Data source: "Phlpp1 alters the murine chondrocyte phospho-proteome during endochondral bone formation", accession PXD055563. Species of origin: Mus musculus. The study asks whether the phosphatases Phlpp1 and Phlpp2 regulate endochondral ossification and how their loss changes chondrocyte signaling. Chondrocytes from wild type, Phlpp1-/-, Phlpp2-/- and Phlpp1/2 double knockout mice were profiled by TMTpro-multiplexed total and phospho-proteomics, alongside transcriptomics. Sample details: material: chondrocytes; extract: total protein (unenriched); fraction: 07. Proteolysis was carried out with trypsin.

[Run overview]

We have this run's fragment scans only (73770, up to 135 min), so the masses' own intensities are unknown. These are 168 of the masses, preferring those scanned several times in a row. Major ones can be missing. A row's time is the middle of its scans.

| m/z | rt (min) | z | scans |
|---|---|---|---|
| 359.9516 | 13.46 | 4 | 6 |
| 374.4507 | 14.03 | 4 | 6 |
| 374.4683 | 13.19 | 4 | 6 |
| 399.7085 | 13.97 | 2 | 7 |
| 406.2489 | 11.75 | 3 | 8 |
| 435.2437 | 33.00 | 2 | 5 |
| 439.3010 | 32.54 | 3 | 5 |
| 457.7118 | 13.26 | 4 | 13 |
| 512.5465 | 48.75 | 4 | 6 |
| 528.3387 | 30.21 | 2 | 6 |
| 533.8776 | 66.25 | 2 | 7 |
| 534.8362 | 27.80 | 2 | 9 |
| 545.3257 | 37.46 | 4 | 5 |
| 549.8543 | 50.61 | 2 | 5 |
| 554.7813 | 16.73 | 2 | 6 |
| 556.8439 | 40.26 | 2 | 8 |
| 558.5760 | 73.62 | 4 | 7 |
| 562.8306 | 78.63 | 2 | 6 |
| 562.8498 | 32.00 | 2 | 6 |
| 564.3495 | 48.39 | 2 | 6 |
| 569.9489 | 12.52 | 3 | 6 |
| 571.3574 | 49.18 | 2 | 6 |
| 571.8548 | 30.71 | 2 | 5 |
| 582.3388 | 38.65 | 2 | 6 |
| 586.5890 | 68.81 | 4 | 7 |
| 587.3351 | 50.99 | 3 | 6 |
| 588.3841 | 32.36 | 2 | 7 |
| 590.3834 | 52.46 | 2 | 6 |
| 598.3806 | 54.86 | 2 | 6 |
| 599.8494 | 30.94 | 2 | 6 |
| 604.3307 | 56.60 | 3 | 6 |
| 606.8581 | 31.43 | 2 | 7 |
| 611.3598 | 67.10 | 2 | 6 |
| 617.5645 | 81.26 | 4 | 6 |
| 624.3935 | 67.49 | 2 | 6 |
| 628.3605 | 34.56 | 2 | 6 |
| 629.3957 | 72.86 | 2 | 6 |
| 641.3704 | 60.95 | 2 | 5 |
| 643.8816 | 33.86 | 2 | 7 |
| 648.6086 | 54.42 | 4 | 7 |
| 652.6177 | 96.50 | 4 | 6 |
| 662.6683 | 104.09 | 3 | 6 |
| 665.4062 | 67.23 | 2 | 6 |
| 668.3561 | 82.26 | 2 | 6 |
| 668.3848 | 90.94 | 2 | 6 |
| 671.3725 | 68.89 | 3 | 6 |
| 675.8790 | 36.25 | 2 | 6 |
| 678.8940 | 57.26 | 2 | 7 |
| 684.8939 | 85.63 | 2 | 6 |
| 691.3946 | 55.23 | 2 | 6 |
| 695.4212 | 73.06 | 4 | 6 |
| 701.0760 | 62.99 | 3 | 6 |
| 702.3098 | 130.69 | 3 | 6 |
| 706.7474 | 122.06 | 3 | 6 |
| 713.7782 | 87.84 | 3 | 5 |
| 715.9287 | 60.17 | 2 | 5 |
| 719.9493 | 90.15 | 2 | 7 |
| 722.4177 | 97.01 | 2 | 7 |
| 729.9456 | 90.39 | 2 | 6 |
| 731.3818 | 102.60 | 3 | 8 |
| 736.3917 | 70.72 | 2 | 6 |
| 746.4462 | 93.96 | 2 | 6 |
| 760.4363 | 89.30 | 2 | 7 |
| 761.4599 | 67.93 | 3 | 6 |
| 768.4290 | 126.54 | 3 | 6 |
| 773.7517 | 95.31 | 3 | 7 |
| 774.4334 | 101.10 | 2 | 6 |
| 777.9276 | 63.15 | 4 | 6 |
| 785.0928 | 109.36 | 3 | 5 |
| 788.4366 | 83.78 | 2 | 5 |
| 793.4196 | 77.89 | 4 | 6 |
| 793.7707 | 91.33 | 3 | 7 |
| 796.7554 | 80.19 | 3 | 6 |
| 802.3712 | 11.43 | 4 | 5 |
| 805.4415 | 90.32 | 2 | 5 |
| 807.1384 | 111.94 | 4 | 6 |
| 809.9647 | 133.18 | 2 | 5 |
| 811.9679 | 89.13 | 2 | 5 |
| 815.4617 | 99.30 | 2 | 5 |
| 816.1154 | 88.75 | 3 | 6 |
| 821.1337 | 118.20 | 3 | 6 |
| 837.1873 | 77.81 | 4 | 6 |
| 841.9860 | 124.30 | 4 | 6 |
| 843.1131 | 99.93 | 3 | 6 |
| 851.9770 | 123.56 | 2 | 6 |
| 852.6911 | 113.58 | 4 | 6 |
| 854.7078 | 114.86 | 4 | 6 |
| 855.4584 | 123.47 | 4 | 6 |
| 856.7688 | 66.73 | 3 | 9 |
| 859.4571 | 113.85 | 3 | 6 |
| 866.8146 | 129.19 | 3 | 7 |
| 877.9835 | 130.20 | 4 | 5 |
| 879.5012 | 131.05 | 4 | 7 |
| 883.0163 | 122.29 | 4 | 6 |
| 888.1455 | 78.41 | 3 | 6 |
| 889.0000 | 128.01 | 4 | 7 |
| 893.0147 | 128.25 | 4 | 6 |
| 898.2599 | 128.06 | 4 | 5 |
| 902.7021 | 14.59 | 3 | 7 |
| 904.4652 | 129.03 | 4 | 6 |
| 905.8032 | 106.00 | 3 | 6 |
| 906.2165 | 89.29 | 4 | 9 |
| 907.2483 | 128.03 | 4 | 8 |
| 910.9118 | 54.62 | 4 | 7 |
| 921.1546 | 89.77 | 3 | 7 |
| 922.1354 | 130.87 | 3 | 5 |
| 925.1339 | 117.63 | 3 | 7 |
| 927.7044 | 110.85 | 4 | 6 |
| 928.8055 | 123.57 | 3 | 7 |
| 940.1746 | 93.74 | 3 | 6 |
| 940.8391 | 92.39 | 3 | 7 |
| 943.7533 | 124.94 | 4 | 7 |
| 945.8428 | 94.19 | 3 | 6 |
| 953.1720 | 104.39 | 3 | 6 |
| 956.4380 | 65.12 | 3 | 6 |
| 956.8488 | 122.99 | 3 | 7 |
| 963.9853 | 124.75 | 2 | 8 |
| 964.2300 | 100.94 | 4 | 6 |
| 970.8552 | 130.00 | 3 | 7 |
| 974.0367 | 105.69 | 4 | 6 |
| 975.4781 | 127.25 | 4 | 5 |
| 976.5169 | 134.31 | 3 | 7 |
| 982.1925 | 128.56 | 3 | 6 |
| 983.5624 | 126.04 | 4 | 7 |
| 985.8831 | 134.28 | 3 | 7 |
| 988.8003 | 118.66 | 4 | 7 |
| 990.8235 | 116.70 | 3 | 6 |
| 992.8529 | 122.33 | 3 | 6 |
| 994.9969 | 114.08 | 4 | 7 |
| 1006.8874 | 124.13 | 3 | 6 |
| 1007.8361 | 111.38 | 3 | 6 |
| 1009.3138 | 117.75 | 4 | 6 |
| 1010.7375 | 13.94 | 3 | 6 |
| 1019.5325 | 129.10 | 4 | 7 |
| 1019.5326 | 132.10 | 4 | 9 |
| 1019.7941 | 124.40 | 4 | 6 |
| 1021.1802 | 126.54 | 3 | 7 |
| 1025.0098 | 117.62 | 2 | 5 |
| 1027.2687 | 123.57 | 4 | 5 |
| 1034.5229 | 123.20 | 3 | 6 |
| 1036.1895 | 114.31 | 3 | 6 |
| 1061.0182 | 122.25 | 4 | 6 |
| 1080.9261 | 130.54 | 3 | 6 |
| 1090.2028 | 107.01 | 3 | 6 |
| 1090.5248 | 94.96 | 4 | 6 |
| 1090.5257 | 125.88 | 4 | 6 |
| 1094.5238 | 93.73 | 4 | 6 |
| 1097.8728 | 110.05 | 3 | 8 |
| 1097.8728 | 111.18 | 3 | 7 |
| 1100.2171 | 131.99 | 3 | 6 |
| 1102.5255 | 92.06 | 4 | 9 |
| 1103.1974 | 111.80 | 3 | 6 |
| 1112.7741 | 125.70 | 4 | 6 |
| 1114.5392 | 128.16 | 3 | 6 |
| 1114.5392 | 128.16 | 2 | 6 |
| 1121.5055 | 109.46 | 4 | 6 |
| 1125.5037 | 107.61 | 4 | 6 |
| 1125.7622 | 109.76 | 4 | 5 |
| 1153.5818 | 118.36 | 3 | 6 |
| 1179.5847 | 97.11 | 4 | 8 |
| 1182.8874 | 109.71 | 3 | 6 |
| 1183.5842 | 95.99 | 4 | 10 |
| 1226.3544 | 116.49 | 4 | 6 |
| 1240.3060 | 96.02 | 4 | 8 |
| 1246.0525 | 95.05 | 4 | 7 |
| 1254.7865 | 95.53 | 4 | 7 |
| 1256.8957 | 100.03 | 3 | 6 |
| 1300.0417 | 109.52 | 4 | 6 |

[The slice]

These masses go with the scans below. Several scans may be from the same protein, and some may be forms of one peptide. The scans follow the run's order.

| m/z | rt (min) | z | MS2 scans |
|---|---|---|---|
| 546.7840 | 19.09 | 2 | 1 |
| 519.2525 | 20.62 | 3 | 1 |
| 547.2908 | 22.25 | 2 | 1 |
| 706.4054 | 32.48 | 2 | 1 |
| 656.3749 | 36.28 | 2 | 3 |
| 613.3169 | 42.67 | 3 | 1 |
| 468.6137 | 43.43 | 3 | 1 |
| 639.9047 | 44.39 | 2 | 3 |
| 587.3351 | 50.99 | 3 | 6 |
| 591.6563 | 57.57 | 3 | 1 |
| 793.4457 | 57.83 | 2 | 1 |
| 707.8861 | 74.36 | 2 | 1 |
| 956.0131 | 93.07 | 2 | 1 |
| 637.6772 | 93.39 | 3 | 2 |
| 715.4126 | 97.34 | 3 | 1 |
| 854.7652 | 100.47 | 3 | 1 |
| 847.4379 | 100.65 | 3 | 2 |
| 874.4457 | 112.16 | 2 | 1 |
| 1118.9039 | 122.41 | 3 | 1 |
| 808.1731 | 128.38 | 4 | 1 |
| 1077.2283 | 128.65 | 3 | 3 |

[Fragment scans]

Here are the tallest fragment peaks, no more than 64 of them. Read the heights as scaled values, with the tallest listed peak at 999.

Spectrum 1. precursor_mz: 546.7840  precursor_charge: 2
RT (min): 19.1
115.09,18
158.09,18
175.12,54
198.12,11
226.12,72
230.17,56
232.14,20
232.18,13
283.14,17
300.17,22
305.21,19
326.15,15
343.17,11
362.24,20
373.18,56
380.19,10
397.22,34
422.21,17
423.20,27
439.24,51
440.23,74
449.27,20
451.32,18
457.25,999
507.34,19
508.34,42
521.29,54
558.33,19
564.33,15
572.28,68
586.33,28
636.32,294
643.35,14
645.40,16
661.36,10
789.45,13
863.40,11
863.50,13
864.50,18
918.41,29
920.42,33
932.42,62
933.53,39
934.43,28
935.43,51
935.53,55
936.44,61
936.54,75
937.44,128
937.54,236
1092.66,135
Fragment annotation:
175.12,y1
232.14,y2
457.25,y4
572.28,y5
521.29,b2
636.32,b3
158.09,y1-NH3
343.17,y3-NH3
439.24,y4-H2O
440.23,y4-NH3
198.12,int PQ-CO
226.12,int PQ
283.14,int PQG
305.21,intact tag
Leading candidate: [TMTpro]-TDDPQGR [98%]
Source protein: a variant or close relative of DNA damage-binding protein 1 (Ddb1, Q3U1J4)

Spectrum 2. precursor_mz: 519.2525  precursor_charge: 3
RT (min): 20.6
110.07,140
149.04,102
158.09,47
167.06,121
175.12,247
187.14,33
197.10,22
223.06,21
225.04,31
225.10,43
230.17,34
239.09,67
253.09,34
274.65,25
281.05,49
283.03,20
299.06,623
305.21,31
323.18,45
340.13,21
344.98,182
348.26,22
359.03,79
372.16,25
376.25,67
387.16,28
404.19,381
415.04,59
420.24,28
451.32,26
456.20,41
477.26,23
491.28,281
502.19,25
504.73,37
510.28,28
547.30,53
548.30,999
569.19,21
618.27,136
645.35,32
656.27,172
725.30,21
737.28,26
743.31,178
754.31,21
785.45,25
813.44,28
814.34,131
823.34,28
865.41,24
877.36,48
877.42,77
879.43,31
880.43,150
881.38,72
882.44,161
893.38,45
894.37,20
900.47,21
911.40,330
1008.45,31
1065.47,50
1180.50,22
Fragment annotation:
175.12,y1
404.19,y4
656.27,y6
743.31,y7
372.16,y7^2
814.34,y8
911.40,y9
456.20,y9^2
1008.45,y10
504.73,y10^2
1065.47,y11
1180.50,y12
376.25,b1
491.28,b2
548.30,b3
645.35,b4
813.44,b6
900.47,b7
158.09,y1-NH3
387.16,y4-NH3
502.19,y5-NH3
725.30,y7-H2O
893.38,y9-H2O
894.37,y9-NH3
348.26,a1
785.45,a6
197.10,int SH-CO
225.10,int SH
253.09,int HD
340.13,int SHD
110.07,imm H
305.21,intact tag
Leading candidate: [TMTpro]-ADGPPASHDGGDR [99%]
Source protein: TBC1 domain family member 10B (Tbc1d10b, Q8BHL3)

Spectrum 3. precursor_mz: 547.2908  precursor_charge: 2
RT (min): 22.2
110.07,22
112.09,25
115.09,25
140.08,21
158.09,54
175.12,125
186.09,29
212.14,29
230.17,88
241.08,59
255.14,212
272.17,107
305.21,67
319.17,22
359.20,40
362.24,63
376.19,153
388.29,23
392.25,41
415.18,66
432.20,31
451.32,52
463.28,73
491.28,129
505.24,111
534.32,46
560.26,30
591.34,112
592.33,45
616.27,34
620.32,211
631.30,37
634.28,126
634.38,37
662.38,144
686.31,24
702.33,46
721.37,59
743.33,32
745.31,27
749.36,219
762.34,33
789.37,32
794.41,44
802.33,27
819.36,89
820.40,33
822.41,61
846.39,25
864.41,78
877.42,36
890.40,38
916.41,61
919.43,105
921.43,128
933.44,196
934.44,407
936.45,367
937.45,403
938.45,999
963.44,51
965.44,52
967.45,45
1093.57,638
Fragment annotation:
175.12,y1
272.17,y2
432.20,y3
560.26,y5
631.30,y6
702.33,y7
392.25,b1
463.28,b2
534.32,b3
591.34,b4
662.38,b5
822.41,b6
158.09,y1-NH3
255.14,y2-NH3
415.18,y3-NH3
634.38,a5
794.41,a6
1093.57,prec
112.09,imm R-NH3
305.21,intact tag
Leading candidate: [TMTpro]-SAAGAC[Carbamidomethyl]PR [99%]
Source protein: Cell death regulator Aven (Aven, Q9D9K3)

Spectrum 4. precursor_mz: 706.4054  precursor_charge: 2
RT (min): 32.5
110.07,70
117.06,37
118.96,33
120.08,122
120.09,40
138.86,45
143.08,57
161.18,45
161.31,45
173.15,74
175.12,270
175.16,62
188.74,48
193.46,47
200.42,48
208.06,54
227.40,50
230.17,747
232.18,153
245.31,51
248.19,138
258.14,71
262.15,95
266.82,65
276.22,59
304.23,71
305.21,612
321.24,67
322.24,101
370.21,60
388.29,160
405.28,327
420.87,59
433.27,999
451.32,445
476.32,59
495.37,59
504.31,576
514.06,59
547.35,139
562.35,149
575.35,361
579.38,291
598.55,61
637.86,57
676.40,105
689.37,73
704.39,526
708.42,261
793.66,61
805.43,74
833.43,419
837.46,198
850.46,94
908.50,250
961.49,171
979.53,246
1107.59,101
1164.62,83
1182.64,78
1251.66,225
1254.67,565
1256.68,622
Fragment annotation:
451.32,y1
579.38,y2
708.42,y3
837.46,y4
908.50,y5
979.53,y6
433.27,b1
504.31,b2
575.35,b3
704.39,b4
833.43,b5
961.49,b6
562.35,y2-NH3
405.28,a1
476.32,a2
547.35,a3
676.40,a4
805.43,a5
143.08,int AA
305.21,intact tag
Leading candidate: [TMTpro]-QAAEEQK[TMTpro] [99%]
Source protein: Cytochrome c oxidase assembly protein COX14 (Cox14, Q8BH51)

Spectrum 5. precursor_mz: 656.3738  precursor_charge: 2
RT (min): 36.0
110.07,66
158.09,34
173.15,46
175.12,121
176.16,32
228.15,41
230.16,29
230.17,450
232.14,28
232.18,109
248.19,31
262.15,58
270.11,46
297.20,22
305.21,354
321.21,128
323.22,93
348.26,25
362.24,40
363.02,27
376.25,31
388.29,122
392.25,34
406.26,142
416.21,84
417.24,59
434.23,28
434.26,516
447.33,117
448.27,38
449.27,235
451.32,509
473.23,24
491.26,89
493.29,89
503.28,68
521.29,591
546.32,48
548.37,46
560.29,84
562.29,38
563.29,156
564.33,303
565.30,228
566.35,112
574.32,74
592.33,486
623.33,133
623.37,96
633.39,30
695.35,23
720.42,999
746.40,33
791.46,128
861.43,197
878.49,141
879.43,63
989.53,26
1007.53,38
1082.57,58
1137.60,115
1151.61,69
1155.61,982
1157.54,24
Fragment annotation:
451.32,y1
566.35,y2
623.37,y3
720.42,y4
791.46,y5
878.49,y6
434.26,b1
521.29,b2
592.33,b3
746.40,b5
861.43,b6
503.28,b2-H2O
574.32,b3-H2O
406.26,a1
493.29,a2
564.33,a3
270.11,int PGD
305.21,intact tag
Leading candidate: [TMTpro]-ESAPGDK[TMTpro] [99%]
Source protein: WW domain-containing adapter protein with coiled-coil (Wac, Q924H7)

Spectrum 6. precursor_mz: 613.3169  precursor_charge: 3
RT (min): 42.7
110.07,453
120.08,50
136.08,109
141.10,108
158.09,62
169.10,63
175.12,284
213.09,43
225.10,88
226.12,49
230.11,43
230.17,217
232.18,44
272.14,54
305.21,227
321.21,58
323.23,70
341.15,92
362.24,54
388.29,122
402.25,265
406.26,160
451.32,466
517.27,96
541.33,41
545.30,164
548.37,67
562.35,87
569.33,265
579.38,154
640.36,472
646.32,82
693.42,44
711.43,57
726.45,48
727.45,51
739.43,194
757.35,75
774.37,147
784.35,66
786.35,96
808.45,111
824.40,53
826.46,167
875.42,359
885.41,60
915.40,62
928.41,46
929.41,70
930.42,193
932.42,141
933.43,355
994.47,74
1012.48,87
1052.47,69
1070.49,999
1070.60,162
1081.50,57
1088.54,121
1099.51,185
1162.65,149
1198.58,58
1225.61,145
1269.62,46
Fragment annotation:
175.12,y1
402.25,y3
517.27,y4
646.32,y5
774.37,y6
875.42,y7
1012.48,y8
1099.51,y9
1198.58,y10
1269.62,y11
406.26,b1
569.33,b2
640.36,b3
739.43,b4
826.46,b5
158.09,y1-NH3
272.14,y2-NH3
757.35,y6-NH3
994.47,y8-H2O
1081.50,y9-H2O
808.45,b5-H2O
541.33,a2
711.43,a4
225.10,int SH
230.11,int TQ
110.07,imm H
136.08,imm Y
305.21,intact tag
Leading candidate: [TMTpro]-TYAVSHTQEDLNR [99%]
Source protein: UDP-glucuronosyltransferase 1A7 (Ugt1a7, Q6ZQM8)

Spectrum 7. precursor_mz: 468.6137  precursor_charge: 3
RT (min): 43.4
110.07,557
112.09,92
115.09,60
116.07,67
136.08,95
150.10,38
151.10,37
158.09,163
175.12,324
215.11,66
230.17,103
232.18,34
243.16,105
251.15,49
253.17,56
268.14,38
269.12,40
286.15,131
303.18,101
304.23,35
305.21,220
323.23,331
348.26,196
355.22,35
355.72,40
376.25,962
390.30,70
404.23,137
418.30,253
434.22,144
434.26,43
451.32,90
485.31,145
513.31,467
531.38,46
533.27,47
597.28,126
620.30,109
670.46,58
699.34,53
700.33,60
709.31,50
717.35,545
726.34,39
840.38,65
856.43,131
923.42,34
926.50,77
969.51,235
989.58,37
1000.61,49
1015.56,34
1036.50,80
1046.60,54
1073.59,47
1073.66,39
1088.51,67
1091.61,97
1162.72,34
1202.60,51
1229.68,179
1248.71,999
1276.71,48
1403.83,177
Fragment annotation:
175.12,y1
303.18,y3
404.23,y4
533.27,y5
620.30,y6
717.35,y7
418.30,b1
531.38,b2
1000.61,b6
158.09,y1-NH3
215.11,y2-NH3
286.15,y3-NH3
699.34,y7-H2O
700.33,y7-NH3
856.43,y8-NH3
969.51,y9-NH3
670.46,b3-NH3
390.30,a1
1403.83,prec
112.09,imm R-NH3
305.21,intact tag
Leading candidate: [TMTpro]-IIRPSETAGR [99%]
Source protein: DNA-directed RNA polymerases I, II, and III subunit RPABC1 (Polr2e, Q80UW8)

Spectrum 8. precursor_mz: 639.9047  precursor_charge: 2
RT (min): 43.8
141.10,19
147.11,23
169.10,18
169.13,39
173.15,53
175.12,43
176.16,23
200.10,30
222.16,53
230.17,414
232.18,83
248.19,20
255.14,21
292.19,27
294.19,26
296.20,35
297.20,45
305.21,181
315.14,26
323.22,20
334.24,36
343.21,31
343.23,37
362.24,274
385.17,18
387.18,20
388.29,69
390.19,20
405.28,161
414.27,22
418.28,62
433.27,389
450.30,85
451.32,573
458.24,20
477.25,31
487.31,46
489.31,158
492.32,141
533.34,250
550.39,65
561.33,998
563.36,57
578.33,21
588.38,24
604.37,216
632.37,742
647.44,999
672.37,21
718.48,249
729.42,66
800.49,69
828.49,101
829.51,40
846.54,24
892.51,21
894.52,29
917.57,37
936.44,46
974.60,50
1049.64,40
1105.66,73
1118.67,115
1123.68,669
Fragment annotation:
451.32,y1
550.39,y2
647.44,y3
718.48,y4
846.54,y5
917.57,y6
362.24,b1
433.27,b2
561.33,b3
632.37,b4
729.42,b5
828.49,b6
829.51,y5-NH3
334.24,a1
405.28,a2
533.34,a3
604.37,a4
800.49,a6
141.10,int AP-CO
169.10,int AP
200.10,int AQ
305.21,intact tag
Leading candidate: [TMTpro]-GAQAPVK[TMTpro] [99%]
Source protein: Large ribosomal subunit protein eL29 (Rpl29, P47915)

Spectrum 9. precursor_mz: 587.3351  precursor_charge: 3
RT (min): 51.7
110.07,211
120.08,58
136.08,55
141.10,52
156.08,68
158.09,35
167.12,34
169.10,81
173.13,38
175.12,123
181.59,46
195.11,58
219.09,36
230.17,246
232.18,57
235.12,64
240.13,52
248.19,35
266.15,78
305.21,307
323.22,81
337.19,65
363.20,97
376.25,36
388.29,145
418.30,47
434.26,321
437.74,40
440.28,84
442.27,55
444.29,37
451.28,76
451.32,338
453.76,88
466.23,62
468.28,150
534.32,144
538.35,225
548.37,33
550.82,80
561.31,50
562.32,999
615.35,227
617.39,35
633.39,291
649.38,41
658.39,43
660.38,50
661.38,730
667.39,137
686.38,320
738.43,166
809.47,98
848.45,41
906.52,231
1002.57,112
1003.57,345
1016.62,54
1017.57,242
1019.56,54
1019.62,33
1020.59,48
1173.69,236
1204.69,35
Fragment annotation:
175.12,y1
442.27,b1
667.39,b4
738.43,b5
809.47,b6
906.52,b7
453.76,b7^2
158.09,y1-NH3
649.38,b4-H2O
110.07,imm H
Leading candidate: [TMTpro]-HGAPAAPSPPPRGSR via the M+1 peak [30%]
Source protein: TBC1 domain family member 10B (Tbc1d10b, Q8BHL3), if the peptide is right

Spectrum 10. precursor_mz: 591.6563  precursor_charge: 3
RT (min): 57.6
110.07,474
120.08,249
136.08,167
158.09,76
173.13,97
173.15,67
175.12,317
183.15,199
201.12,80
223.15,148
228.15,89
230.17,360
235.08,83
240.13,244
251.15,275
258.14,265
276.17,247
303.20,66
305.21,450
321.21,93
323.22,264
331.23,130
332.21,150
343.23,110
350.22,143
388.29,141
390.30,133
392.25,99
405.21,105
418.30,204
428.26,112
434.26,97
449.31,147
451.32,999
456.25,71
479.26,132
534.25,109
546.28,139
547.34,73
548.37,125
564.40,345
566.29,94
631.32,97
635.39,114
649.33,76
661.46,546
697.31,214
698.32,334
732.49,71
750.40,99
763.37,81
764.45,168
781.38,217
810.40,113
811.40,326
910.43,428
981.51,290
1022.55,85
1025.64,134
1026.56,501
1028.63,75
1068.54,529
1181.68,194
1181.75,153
Fragment annotation:
451.32,y1
564.40,y2
661.46,y3
331.23,y3^2
732.49,y4
251.15,b2
350.22,b3
479.26,b4
240.13,b4^2
566.29,b5
781.38,b7
910.43,b8
332.21,b3-H2O
649.33,b6-H2O
763.37,b7-H2O
223.15,a2
110.07,imm H
305.21,intact tag
Leading candidate: HLVESTNEMAPLK[TMTpro] [99%]
Source protein: UDP-glucose:glycoprotein glucosyltransferase 1 (Uggt1, Q6P5E4)

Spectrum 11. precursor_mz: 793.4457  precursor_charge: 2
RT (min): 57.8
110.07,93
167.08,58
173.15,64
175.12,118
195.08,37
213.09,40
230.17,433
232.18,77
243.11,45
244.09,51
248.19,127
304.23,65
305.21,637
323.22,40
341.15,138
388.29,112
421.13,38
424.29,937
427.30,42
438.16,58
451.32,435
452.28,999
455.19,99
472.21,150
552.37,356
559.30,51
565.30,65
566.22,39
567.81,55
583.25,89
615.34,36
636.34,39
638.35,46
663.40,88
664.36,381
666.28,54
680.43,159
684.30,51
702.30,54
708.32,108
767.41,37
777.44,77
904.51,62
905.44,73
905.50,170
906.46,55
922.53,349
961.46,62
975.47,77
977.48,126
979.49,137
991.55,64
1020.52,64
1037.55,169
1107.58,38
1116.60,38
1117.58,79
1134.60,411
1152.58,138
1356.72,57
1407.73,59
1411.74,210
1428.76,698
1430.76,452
Fragment annotation:
451.32,y1
552.37,y2
680.43,y3
922.53,y5
1037.55,y6
1134.60,y7
567.81,y7^2
452.28,b1
664.36,b3
906.46,b5
663.40,y3-NH3
777.44,y4-NH3
904.51,y5-H2O
905.50,y5-NH3
1020.52,y6-NH3
1116.60,y7-H2O
424.29,a1
213.09,int PN[Deamidated]
243.11,int QN
244.09,int N[Deamidated]Q
341.15,int PN[Deamidated]Q
455.19,int PN[Deamidated]QN
472.21,int QNQT
583.25,int PN[Deamidated]QNQ
684.30,int PN[Deamidated]QNQT
305.21,intact tag
Leading candidate: [TMTpro]-FPN[Deamidated]QNQTK[TMTpro] [99%]
Source protein: Cytochrome c oxidase subunit 6B1 (Cox6b1, P56391)

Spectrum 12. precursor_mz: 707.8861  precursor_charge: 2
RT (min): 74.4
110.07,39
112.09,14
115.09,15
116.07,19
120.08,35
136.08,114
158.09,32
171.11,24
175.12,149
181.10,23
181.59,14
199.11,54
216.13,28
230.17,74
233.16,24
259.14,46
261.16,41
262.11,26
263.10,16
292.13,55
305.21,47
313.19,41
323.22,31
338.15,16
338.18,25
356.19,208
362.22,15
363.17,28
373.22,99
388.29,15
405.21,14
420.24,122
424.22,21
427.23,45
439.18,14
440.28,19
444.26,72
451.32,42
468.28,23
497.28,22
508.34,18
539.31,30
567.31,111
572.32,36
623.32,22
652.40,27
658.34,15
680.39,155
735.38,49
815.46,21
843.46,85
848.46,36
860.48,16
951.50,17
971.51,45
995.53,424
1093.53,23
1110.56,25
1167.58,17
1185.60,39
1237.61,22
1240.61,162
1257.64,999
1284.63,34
Fragment annotation:
175.12,y1
373.22,y3
444.26,y4
572.32,y5
735.38,y6
848.46,y7
995.53,y8
420.24,b1
567.31,b2
680.39,b3
843.46,b4
971.51,b5
158.09,y1-NH3
259.14,y2-NH3
356.19,y3-NH3
427.23,y4-NH3
539.31,a2
652.40,a3
815.46,a4
171.11,int PT-CO
181.10,int PT-H2O
199.11,int PT
233.16,int FL-CO
261.16,int FL
292.13,int YQ
363.17,int YQA
405.21,int LYQ
424.22,int FLY
112.09,imm R-NH3
120.08,imm F
136.08,imm Y
305.21,intact tag
Leading candidate: [TMTpro]-DFLYQAPTR [99%]
Source protein: Transmembrane protein 161A (Tmem161a, Q8VCA6)

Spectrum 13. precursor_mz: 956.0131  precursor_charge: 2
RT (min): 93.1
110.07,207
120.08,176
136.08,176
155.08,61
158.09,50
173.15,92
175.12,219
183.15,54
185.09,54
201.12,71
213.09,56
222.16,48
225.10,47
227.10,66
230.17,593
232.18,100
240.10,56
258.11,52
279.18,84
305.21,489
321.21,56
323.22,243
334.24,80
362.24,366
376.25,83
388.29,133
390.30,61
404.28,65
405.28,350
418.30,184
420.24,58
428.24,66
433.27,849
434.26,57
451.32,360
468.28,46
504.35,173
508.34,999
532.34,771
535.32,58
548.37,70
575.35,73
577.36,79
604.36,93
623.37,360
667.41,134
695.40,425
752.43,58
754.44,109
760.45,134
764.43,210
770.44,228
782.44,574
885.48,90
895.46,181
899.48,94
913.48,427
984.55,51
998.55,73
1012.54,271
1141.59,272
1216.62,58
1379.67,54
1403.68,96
Fragment annotation:
451.32,y1
508.34,y2
623.37,y3
770.44,y4
899.48,y5
998.55,y6
1216.62,y8
362.24,b1
433.27,b2
532.34,b3
695.40,b4
782.44,b5
913.48,b6
1012.54,b7
1141.59,b8
1403.68,b10
752.43,y4-H2O
764.43,b5-H2O
895.46,b6-H2O
334.24,a1
405.28,a2
504.35,a3
667.41,a4
754.44,a5
885.48,a6
984.55,a7
120.08,imm F
136.08,imm Y
305.21,intact tag
Leading candidate: [TMTpro]-GAVYSMVEFN[Deamidated]GK[TMTpro] [99%]
Source protein: DNA damage-binding protein 1 (Ddb1, Q3U1J4)

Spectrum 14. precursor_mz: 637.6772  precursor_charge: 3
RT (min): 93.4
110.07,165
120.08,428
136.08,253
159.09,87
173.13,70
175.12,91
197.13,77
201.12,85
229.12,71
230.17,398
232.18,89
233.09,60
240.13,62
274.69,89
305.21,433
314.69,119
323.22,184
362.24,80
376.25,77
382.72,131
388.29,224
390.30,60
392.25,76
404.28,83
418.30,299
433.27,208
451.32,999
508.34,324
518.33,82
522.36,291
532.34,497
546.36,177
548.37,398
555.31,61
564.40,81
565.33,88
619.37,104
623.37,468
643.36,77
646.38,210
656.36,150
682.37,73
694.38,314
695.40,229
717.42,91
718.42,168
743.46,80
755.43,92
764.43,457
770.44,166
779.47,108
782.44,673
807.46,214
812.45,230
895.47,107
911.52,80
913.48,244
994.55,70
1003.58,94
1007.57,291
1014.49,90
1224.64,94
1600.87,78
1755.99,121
Same neutral mass as scan 13, at another charge and at about the same time. Shared peaks include scan 13's b3, b4, b5, b6, y1, y2, y3 and y4.
Fragment annotation:
451.32,y1
508.34,y2
623.37,y3
770.44,y4
362.24,b1
433.27,b2
532.34,b3
695.40,b4
782.44,b5
913.48,b6
764.43,b5-H2O
895.47,b6-H2O
201.12,int VE-CO
229.12,int VE
120.08,imm F
136.08,imm Y
305.21,intact tag
Leading candidate: [TMTpro]-GAVYSMVEFN[Deamidated]GK[TMTpro] [99%]
Source protein: DNA damage-binding protein 1 (Ddb1, Q3U1J4)

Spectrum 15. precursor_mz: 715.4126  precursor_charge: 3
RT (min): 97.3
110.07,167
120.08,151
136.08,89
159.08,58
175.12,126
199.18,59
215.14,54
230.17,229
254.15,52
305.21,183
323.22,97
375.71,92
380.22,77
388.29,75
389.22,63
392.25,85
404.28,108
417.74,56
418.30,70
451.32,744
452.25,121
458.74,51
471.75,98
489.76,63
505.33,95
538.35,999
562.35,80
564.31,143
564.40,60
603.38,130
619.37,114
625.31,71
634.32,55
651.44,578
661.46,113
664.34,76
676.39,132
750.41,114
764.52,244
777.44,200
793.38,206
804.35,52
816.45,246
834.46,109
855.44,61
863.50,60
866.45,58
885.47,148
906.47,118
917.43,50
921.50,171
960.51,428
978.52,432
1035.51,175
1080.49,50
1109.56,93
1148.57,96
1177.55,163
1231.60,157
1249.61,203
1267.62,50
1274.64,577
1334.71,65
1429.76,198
Fragment annotation: none
Leading candidate: unknown

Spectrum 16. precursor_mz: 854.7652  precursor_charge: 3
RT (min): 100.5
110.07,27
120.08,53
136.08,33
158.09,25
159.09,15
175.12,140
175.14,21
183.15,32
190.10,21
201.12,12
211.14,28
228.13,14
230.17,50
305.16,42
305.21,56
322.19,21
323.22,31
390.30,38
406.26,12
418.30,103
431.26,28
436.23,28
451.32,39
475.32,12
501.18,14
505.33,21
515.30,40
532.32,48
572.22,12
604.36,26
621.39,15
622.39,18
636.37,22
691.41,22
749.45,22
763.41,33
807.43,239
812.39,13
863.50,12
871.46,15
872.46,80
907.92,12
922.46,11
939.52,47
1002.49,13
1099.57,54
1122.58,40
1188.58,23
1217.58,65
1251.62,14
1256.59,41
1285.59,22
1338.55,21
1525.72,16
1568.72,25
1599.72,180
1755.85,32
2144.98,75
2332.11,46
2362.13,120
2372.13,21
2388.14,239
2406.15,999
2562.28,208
Fragment annotation:
175.12,y1
322.19,y2
532.32,y4
807.43,y7
922.46,y8
1122.58,y10
2144.98,y19
418.30,b1
505.33,b2
636.37,b3
749.45,b4
863.50,b5
1755.85,b13
158.09,y1-NH3
305.16,y2-NH3
515.30,y4-NH3
1568.72,y14-NH3
390.30,a1
2562.28,prec
120.08,imm F
305.21,intact tag
Leading candidate: [TMTpro]-ISMINNPSQEISDSSTPIFR + a sodium ion in place of a proton (+21.982 Da) (site open) [90%]
Source protein: UDP-glucose:glycoprotein glucosyltransferase 1 (Uggt1, Q6P5E4)

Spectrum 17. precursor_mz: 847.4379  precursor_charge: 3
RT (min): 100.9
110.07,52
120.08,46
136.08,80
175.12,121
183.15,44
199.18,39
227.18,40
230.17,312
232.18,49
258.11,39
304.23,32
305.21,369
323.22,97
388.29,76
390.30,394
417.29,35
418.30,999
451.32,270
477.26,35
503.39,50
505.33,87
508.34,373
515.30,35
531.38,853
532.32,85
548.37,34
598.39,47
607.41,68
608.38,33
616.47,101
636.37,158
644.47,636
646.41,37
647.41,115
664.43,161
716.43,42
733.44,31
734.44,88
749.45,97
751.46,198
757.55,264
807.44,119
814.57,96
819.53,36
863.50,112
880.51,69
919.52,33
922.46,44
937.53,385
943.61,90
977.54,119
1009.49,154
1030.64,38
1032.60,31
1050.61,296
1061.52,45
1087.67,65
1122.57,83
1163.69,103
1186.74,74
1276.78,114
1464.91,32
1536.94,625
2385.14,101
Compared with scan 16, the neutral mass is about 21.98 Da lighter. Shared peaks include scan 16's b3, b4, b5, y1, y4, y7, y8 and y10.
Fragment annotation:
175.12,y1
532.32,y4
807.44,y7
922.46,y8
1009.49,y9
1122.57,y10
418.30,b1
505.33,b2
636.37,b3
749.45,b4
863.50,b5
977.54,b6
515.30,y4-NH3
390.30,a1
608.38,a3
120.08,imm F
305.21,intact tag
Leading candidate: [TMTpro]-ISMINNPSQEISDSSTPIFR [99%]
Source protein: UDP-glucose:glycoprotein glucosyltransferase 1 (Uggt1, Q6P5E4)
Looks chimeric with: [TMTpro]-ILIIGESGVGK[TMTpro]/2 at m/z 847.54, with y1 451.32, y2 508.34, b2 531.38, y3 607.41, b3 644.47, y4 664.43, y5 751.46, b4 757.55, b5 814.57, y6 880.51, y7 937.53, b6 943.61, b7 1030.64, y8 1050.61, b8 1087.67, y9 1163.69, b9 1186.74, y10 1276.78

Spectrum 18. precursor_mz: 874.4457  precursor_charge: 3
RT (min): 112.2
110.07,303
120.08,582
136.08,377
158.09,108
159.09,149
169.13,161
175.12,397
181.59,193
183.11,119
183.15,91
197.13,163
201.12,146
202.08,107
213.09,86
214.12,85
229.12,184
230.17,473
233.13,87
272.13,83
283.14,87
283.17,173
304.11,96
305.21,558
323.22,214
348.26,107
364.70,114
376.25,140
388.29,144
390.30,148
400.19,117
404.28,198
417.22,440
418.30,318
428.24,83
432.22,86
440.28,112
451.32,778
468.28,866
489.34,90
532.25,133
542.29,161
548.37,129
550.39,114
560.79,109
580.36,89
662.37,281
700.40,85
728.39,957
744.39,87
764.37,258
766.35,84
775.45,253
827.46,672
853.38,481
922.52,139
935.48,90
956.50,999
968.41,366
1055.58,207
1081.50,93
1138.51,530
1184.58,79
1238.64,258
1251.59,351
Fragment annotation:
175.12,y1
417.22,y3
532.25,y4
766.35,y6
853.38,y7
968.41,y8
1081.50,y9
1138.51,y10
1251.59,y11
468.28,b1
728.39,b3
827.46,b4
956.50,b5
1055.58,b6
158.09,y1-NH3
272.13,y2-NH3
400.19,y3-NH3
1238.64,b8-H2O
440.28,a1
700.40,a3
183.11,int SI-H2O
201.12,int SI
202.08,int NS
214.12,int VN
229.12,int VE
136.08,imm Y
305.21,intact tag
Leading candidate: [TMTpro]-YPYVEVNSILGIDSAYDQNR via the M+1 peak [99%]
Source protein: UDP-glucose:glycoprotein glucosyltransferase 1 (Uggt1, Q6P5E4)

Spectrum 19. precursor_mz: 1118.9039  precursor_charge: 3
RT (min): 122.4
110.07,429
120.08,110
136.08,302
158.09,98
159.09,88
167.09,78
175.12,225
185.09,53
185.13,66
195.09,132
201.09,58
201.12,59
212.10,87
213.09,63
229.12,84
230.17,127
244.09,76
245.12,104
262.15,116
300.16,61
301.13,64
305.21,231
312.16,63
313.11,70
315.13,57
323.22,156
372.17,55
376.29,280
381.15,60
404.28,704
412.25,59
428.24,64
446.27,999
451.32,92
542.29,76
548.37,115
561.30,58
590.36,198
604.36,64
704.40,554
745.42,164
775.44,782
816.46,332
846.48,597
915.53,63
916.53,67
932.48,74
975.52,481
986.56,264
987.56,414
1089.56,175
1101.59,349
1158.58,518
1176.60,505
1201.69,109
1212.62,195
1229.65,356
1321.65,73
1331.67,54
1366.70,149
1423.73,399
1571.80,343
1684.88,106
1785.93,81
Fragment annotation:
175.12,y1
262.15,y2
446.27,y4
561.30,y5
745.42,y7
816.46,y8
915.53,y9
986.56,y10
1101.59,y11
1229.65,y12
1366.70,y13
1423.73,y14
404.28,b1
590.36,b2
704.40,b3
775.44,b4
846.48,b5
975.52,b6
1089.56,b7
1176.60,b8
158.09,y1-NH3
245.12,y2-NH3
542.29,y11-H2O^2
1212.62,y12-NH3
1158.58,b8-H2O
1321.65,b9-H2O
376.29,a1
167.09,int GH-CO
185.13,int AL
195.09,int GH
201.09,int AE
201.12,int LS
229.12,int VE
244.09,int EN
300.16,int ALD
301.13,int WN
315.13,int AEN
372.17,int WNA
381.15,int HQD
110.07,imm H
120.08,imm F
136.08,imm Y
159.09,imm W
305.21,intact tag
916.53,y9 isotope
987.56,y10 isotope
Leading candidate: [TMTpro]-VWNAAENSYVETLFGHQDAVAALDALSR via the M+3 peak [99%]
Source protein: U3 small nucleolar RNA-interacting protein 2 (Rrp9, Q91WM3)

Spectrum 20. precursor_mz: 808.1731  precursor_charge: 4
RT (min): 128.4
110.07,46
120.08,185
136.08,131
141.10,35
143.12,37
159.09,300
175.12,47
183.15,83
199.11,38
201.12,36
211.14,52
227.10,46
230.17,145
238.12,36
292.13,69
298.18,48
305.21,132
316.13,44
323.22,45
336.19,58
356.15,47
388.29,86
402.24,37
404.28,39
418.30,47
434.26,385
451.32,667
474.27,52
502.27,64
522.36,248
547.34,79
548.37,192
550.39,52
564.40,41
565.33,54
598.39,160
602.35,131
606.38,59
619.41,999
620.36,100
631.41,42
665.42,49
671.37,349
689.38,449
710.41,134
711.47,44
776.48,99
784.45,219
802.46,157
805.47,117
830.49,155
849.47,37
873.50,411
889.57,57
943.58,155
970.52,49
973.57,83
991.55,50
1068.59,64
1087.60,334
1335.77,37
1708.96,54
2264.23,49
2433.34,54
Fragment annotation:
451.32,y1
522.36,y2
619.41,y3
805.47,y5
991.55,y6
434.26,b1
602.35,b3
689.38,b4
802.46,b5
873.50,b6
1087.60,b8
671.37,b4-H2O
784.45,b5-H2O
183.15,int PL-CO
199.11,int EP-CO
201.12,int SI
211.14,int PL
227.10,int EP
292.13,int SGF
298.18,int PLS
502.27,int PLSGF
120.08,imm F
136.08,imm Y
159.09,imm W
305.21,intact tag
Leading candidate: [TMTpro]-EPASIAVDPLSGFVYWSDWGEPAK[TMTpro] [90%]
Source protein: Very low-density lipoprotein receptor (Vldlr, P98156)

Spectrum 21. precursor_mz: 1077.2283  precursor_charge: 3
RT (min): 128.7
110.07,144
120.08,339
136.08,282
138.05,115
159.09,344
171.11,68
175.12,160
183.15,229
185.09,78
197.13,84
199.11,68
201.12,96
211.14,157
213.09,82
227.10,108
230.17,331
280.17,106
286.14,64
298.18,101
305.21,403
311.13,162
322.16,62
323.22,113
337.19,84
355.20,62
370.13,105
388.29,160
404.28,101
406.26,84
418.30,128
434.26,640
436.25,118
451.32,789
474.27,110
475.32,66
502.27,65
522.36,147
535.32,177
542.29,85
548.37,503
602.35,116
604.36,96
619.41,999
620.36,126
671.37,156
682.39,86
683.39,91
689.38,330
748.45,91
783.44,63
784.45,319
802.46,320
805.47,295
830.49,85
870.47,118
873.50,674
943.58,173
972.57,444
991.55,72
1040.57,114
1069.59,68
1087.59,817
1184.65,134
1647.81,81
Same neutral mass as scan 20, at another charge and at about the same time. The peaks in common include scan 20's b5, b6, b8, y1, y2, y3, y5 and y6.
Fragment annotation:
451.32,y1
522.36,y2
619.41,y3
748.45,y4
805.47,y5
991.55,y6
434.26,b1
602.35,b3
689.38,b4
802.46,b5
873.50,b6
972.57,b7
1087.59,b8
1184.65,b9
671.37,b4-H2O
784.45,b5-H2O
1069.59,b8-H2O
406.26,a1
171.11,int AV
183.15,int PL-CO
185.09,int DP-CO
199.11,int EP-CO
201.12,int SI
211.14,int PL
213.09,int DP
227.10,int EP
280.17,int PLS-H2O
286.14,int AVD
298.18,int PLS
355.20,int PLSG
502.27,int PLSGF
120.08,imm F
136.08,imm Y
159.09,imm W
305.21,intact tag
Leading candidate: [TMTpro]-EPASIAVDPLSGFVYWSDWGEPAK[TMTpro] [99%]
Source protein: Very low-density lipoprotein receptor (Vldlr, P98156)

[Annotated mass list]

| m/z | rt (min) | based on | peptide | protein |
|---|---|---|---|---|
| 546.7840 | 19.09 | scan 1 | [TMTpro]-TDDPQGR | a variant or close relative of Ddb1 |
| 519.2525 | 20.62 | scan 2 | [TMTpro]-ADGPPASHDGGDR | Tbc1d10b |
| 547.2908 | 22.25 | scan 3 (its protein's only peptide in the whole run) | [TMTpro]-SAAGAC[Carbamidomethyl]PR | Aven (rests on one peptide) |
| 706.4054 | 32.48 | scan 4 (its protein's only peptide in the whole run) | [TMTpro]-QAAEEQK[TMTpro] | Cox14 (rests on one peptide) |
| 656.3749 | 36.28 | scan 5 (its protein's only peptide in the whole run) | [TMTpro]-ESAPGDK[TMTpro] | Wac (rests on one peptide) |
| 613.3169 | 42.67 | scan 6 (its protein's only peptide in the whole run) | [TMTpro]-TYAVSHTQEDLNR | Ugt1a7 (rests on one peptide) |
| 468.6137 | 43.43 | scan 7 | [TMTpro]-IIRPSETAGR | Polr2e |
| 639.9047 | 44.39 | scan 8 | [TMTpro]-GAQAPVK[TMTpro] | Rpl29 |
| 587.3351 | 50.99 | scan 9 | [TMTpro]-HGAPAAPSPPPRGSR via the M+1 peak (only a guess) | Tbc1d10b, if the peptide is right |
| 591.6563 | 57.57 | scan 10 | HLVESTNEMAPLK[TMTpro] | Uggt1 |
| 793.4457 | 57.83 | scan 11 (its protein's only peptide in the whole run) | [TMTpro]-FPN[Deamidated]QNQTK[TMTpro] | Cox6b1 (rests on one peptide) |
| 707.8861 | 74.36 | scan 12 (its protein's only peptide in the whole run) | [TMTpro]-DFLYQAPTR | Tmem161a (rests on one peptide) |
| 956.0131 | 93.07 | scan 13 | [TMTpro]-GAVYSMVEFN[Deamidated]GK[TMTpro] | Ddb1 |
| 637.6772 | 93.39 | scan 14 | [TMTpro]-GAVYSMVEFN[Deamidated]GK[TMTpro] | Ddb1 |
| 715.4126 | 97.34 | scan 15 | unknown | - |
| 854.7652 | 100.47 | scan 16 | [TMTpro]-ISMINNPSQEISDSSTPIFR plus a sodium ion in place of a proton (+21.982 Da), site not determined | Uggt1 |
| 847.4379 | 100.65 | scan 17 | [TMTpro]-ISMINNPSQEISDSSTPIFR | Uggt1 |
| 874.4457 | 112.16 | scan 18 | [TMTpro]-YPYVEVNSILGIDSAYDQNR via the M+1 peak | Uggt1 |
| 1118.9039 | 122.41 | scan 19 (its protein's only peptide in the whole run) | [TMTpro]-VWNAAENSYVETLFGHQDAVAALDALSR via the M+3 peak | Rrp9 (rests on one peptide) |
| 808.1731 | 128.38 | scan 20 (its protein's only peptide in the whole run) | [TMTpro]-EPASIAVDPLSGFVYWSDWGEPAK[TMTpro] | Vldlr (rests on one peptide) |
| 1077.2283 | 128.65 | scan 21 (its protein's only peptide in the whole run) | [TMTpro]-EPASIAVDPLSGFVYWSDWGEPAK[TMTpro] | Vldlr (rests on one peptide) |

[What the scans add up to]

- Scans 1, 13 and 14: 2 peptides of DNA damage-binding protein 1 (Ddb1, Q3U1J4) or of its close relatives.
- Scans 10, 16, 17 and 18: 3 peptides of UDP-glucose:glycoprotein glucosyltransferase 1 (Uggt1, Q6P5E4). These scans cover residues 307-319, 597-616 and 793-812 of its 1551 residues.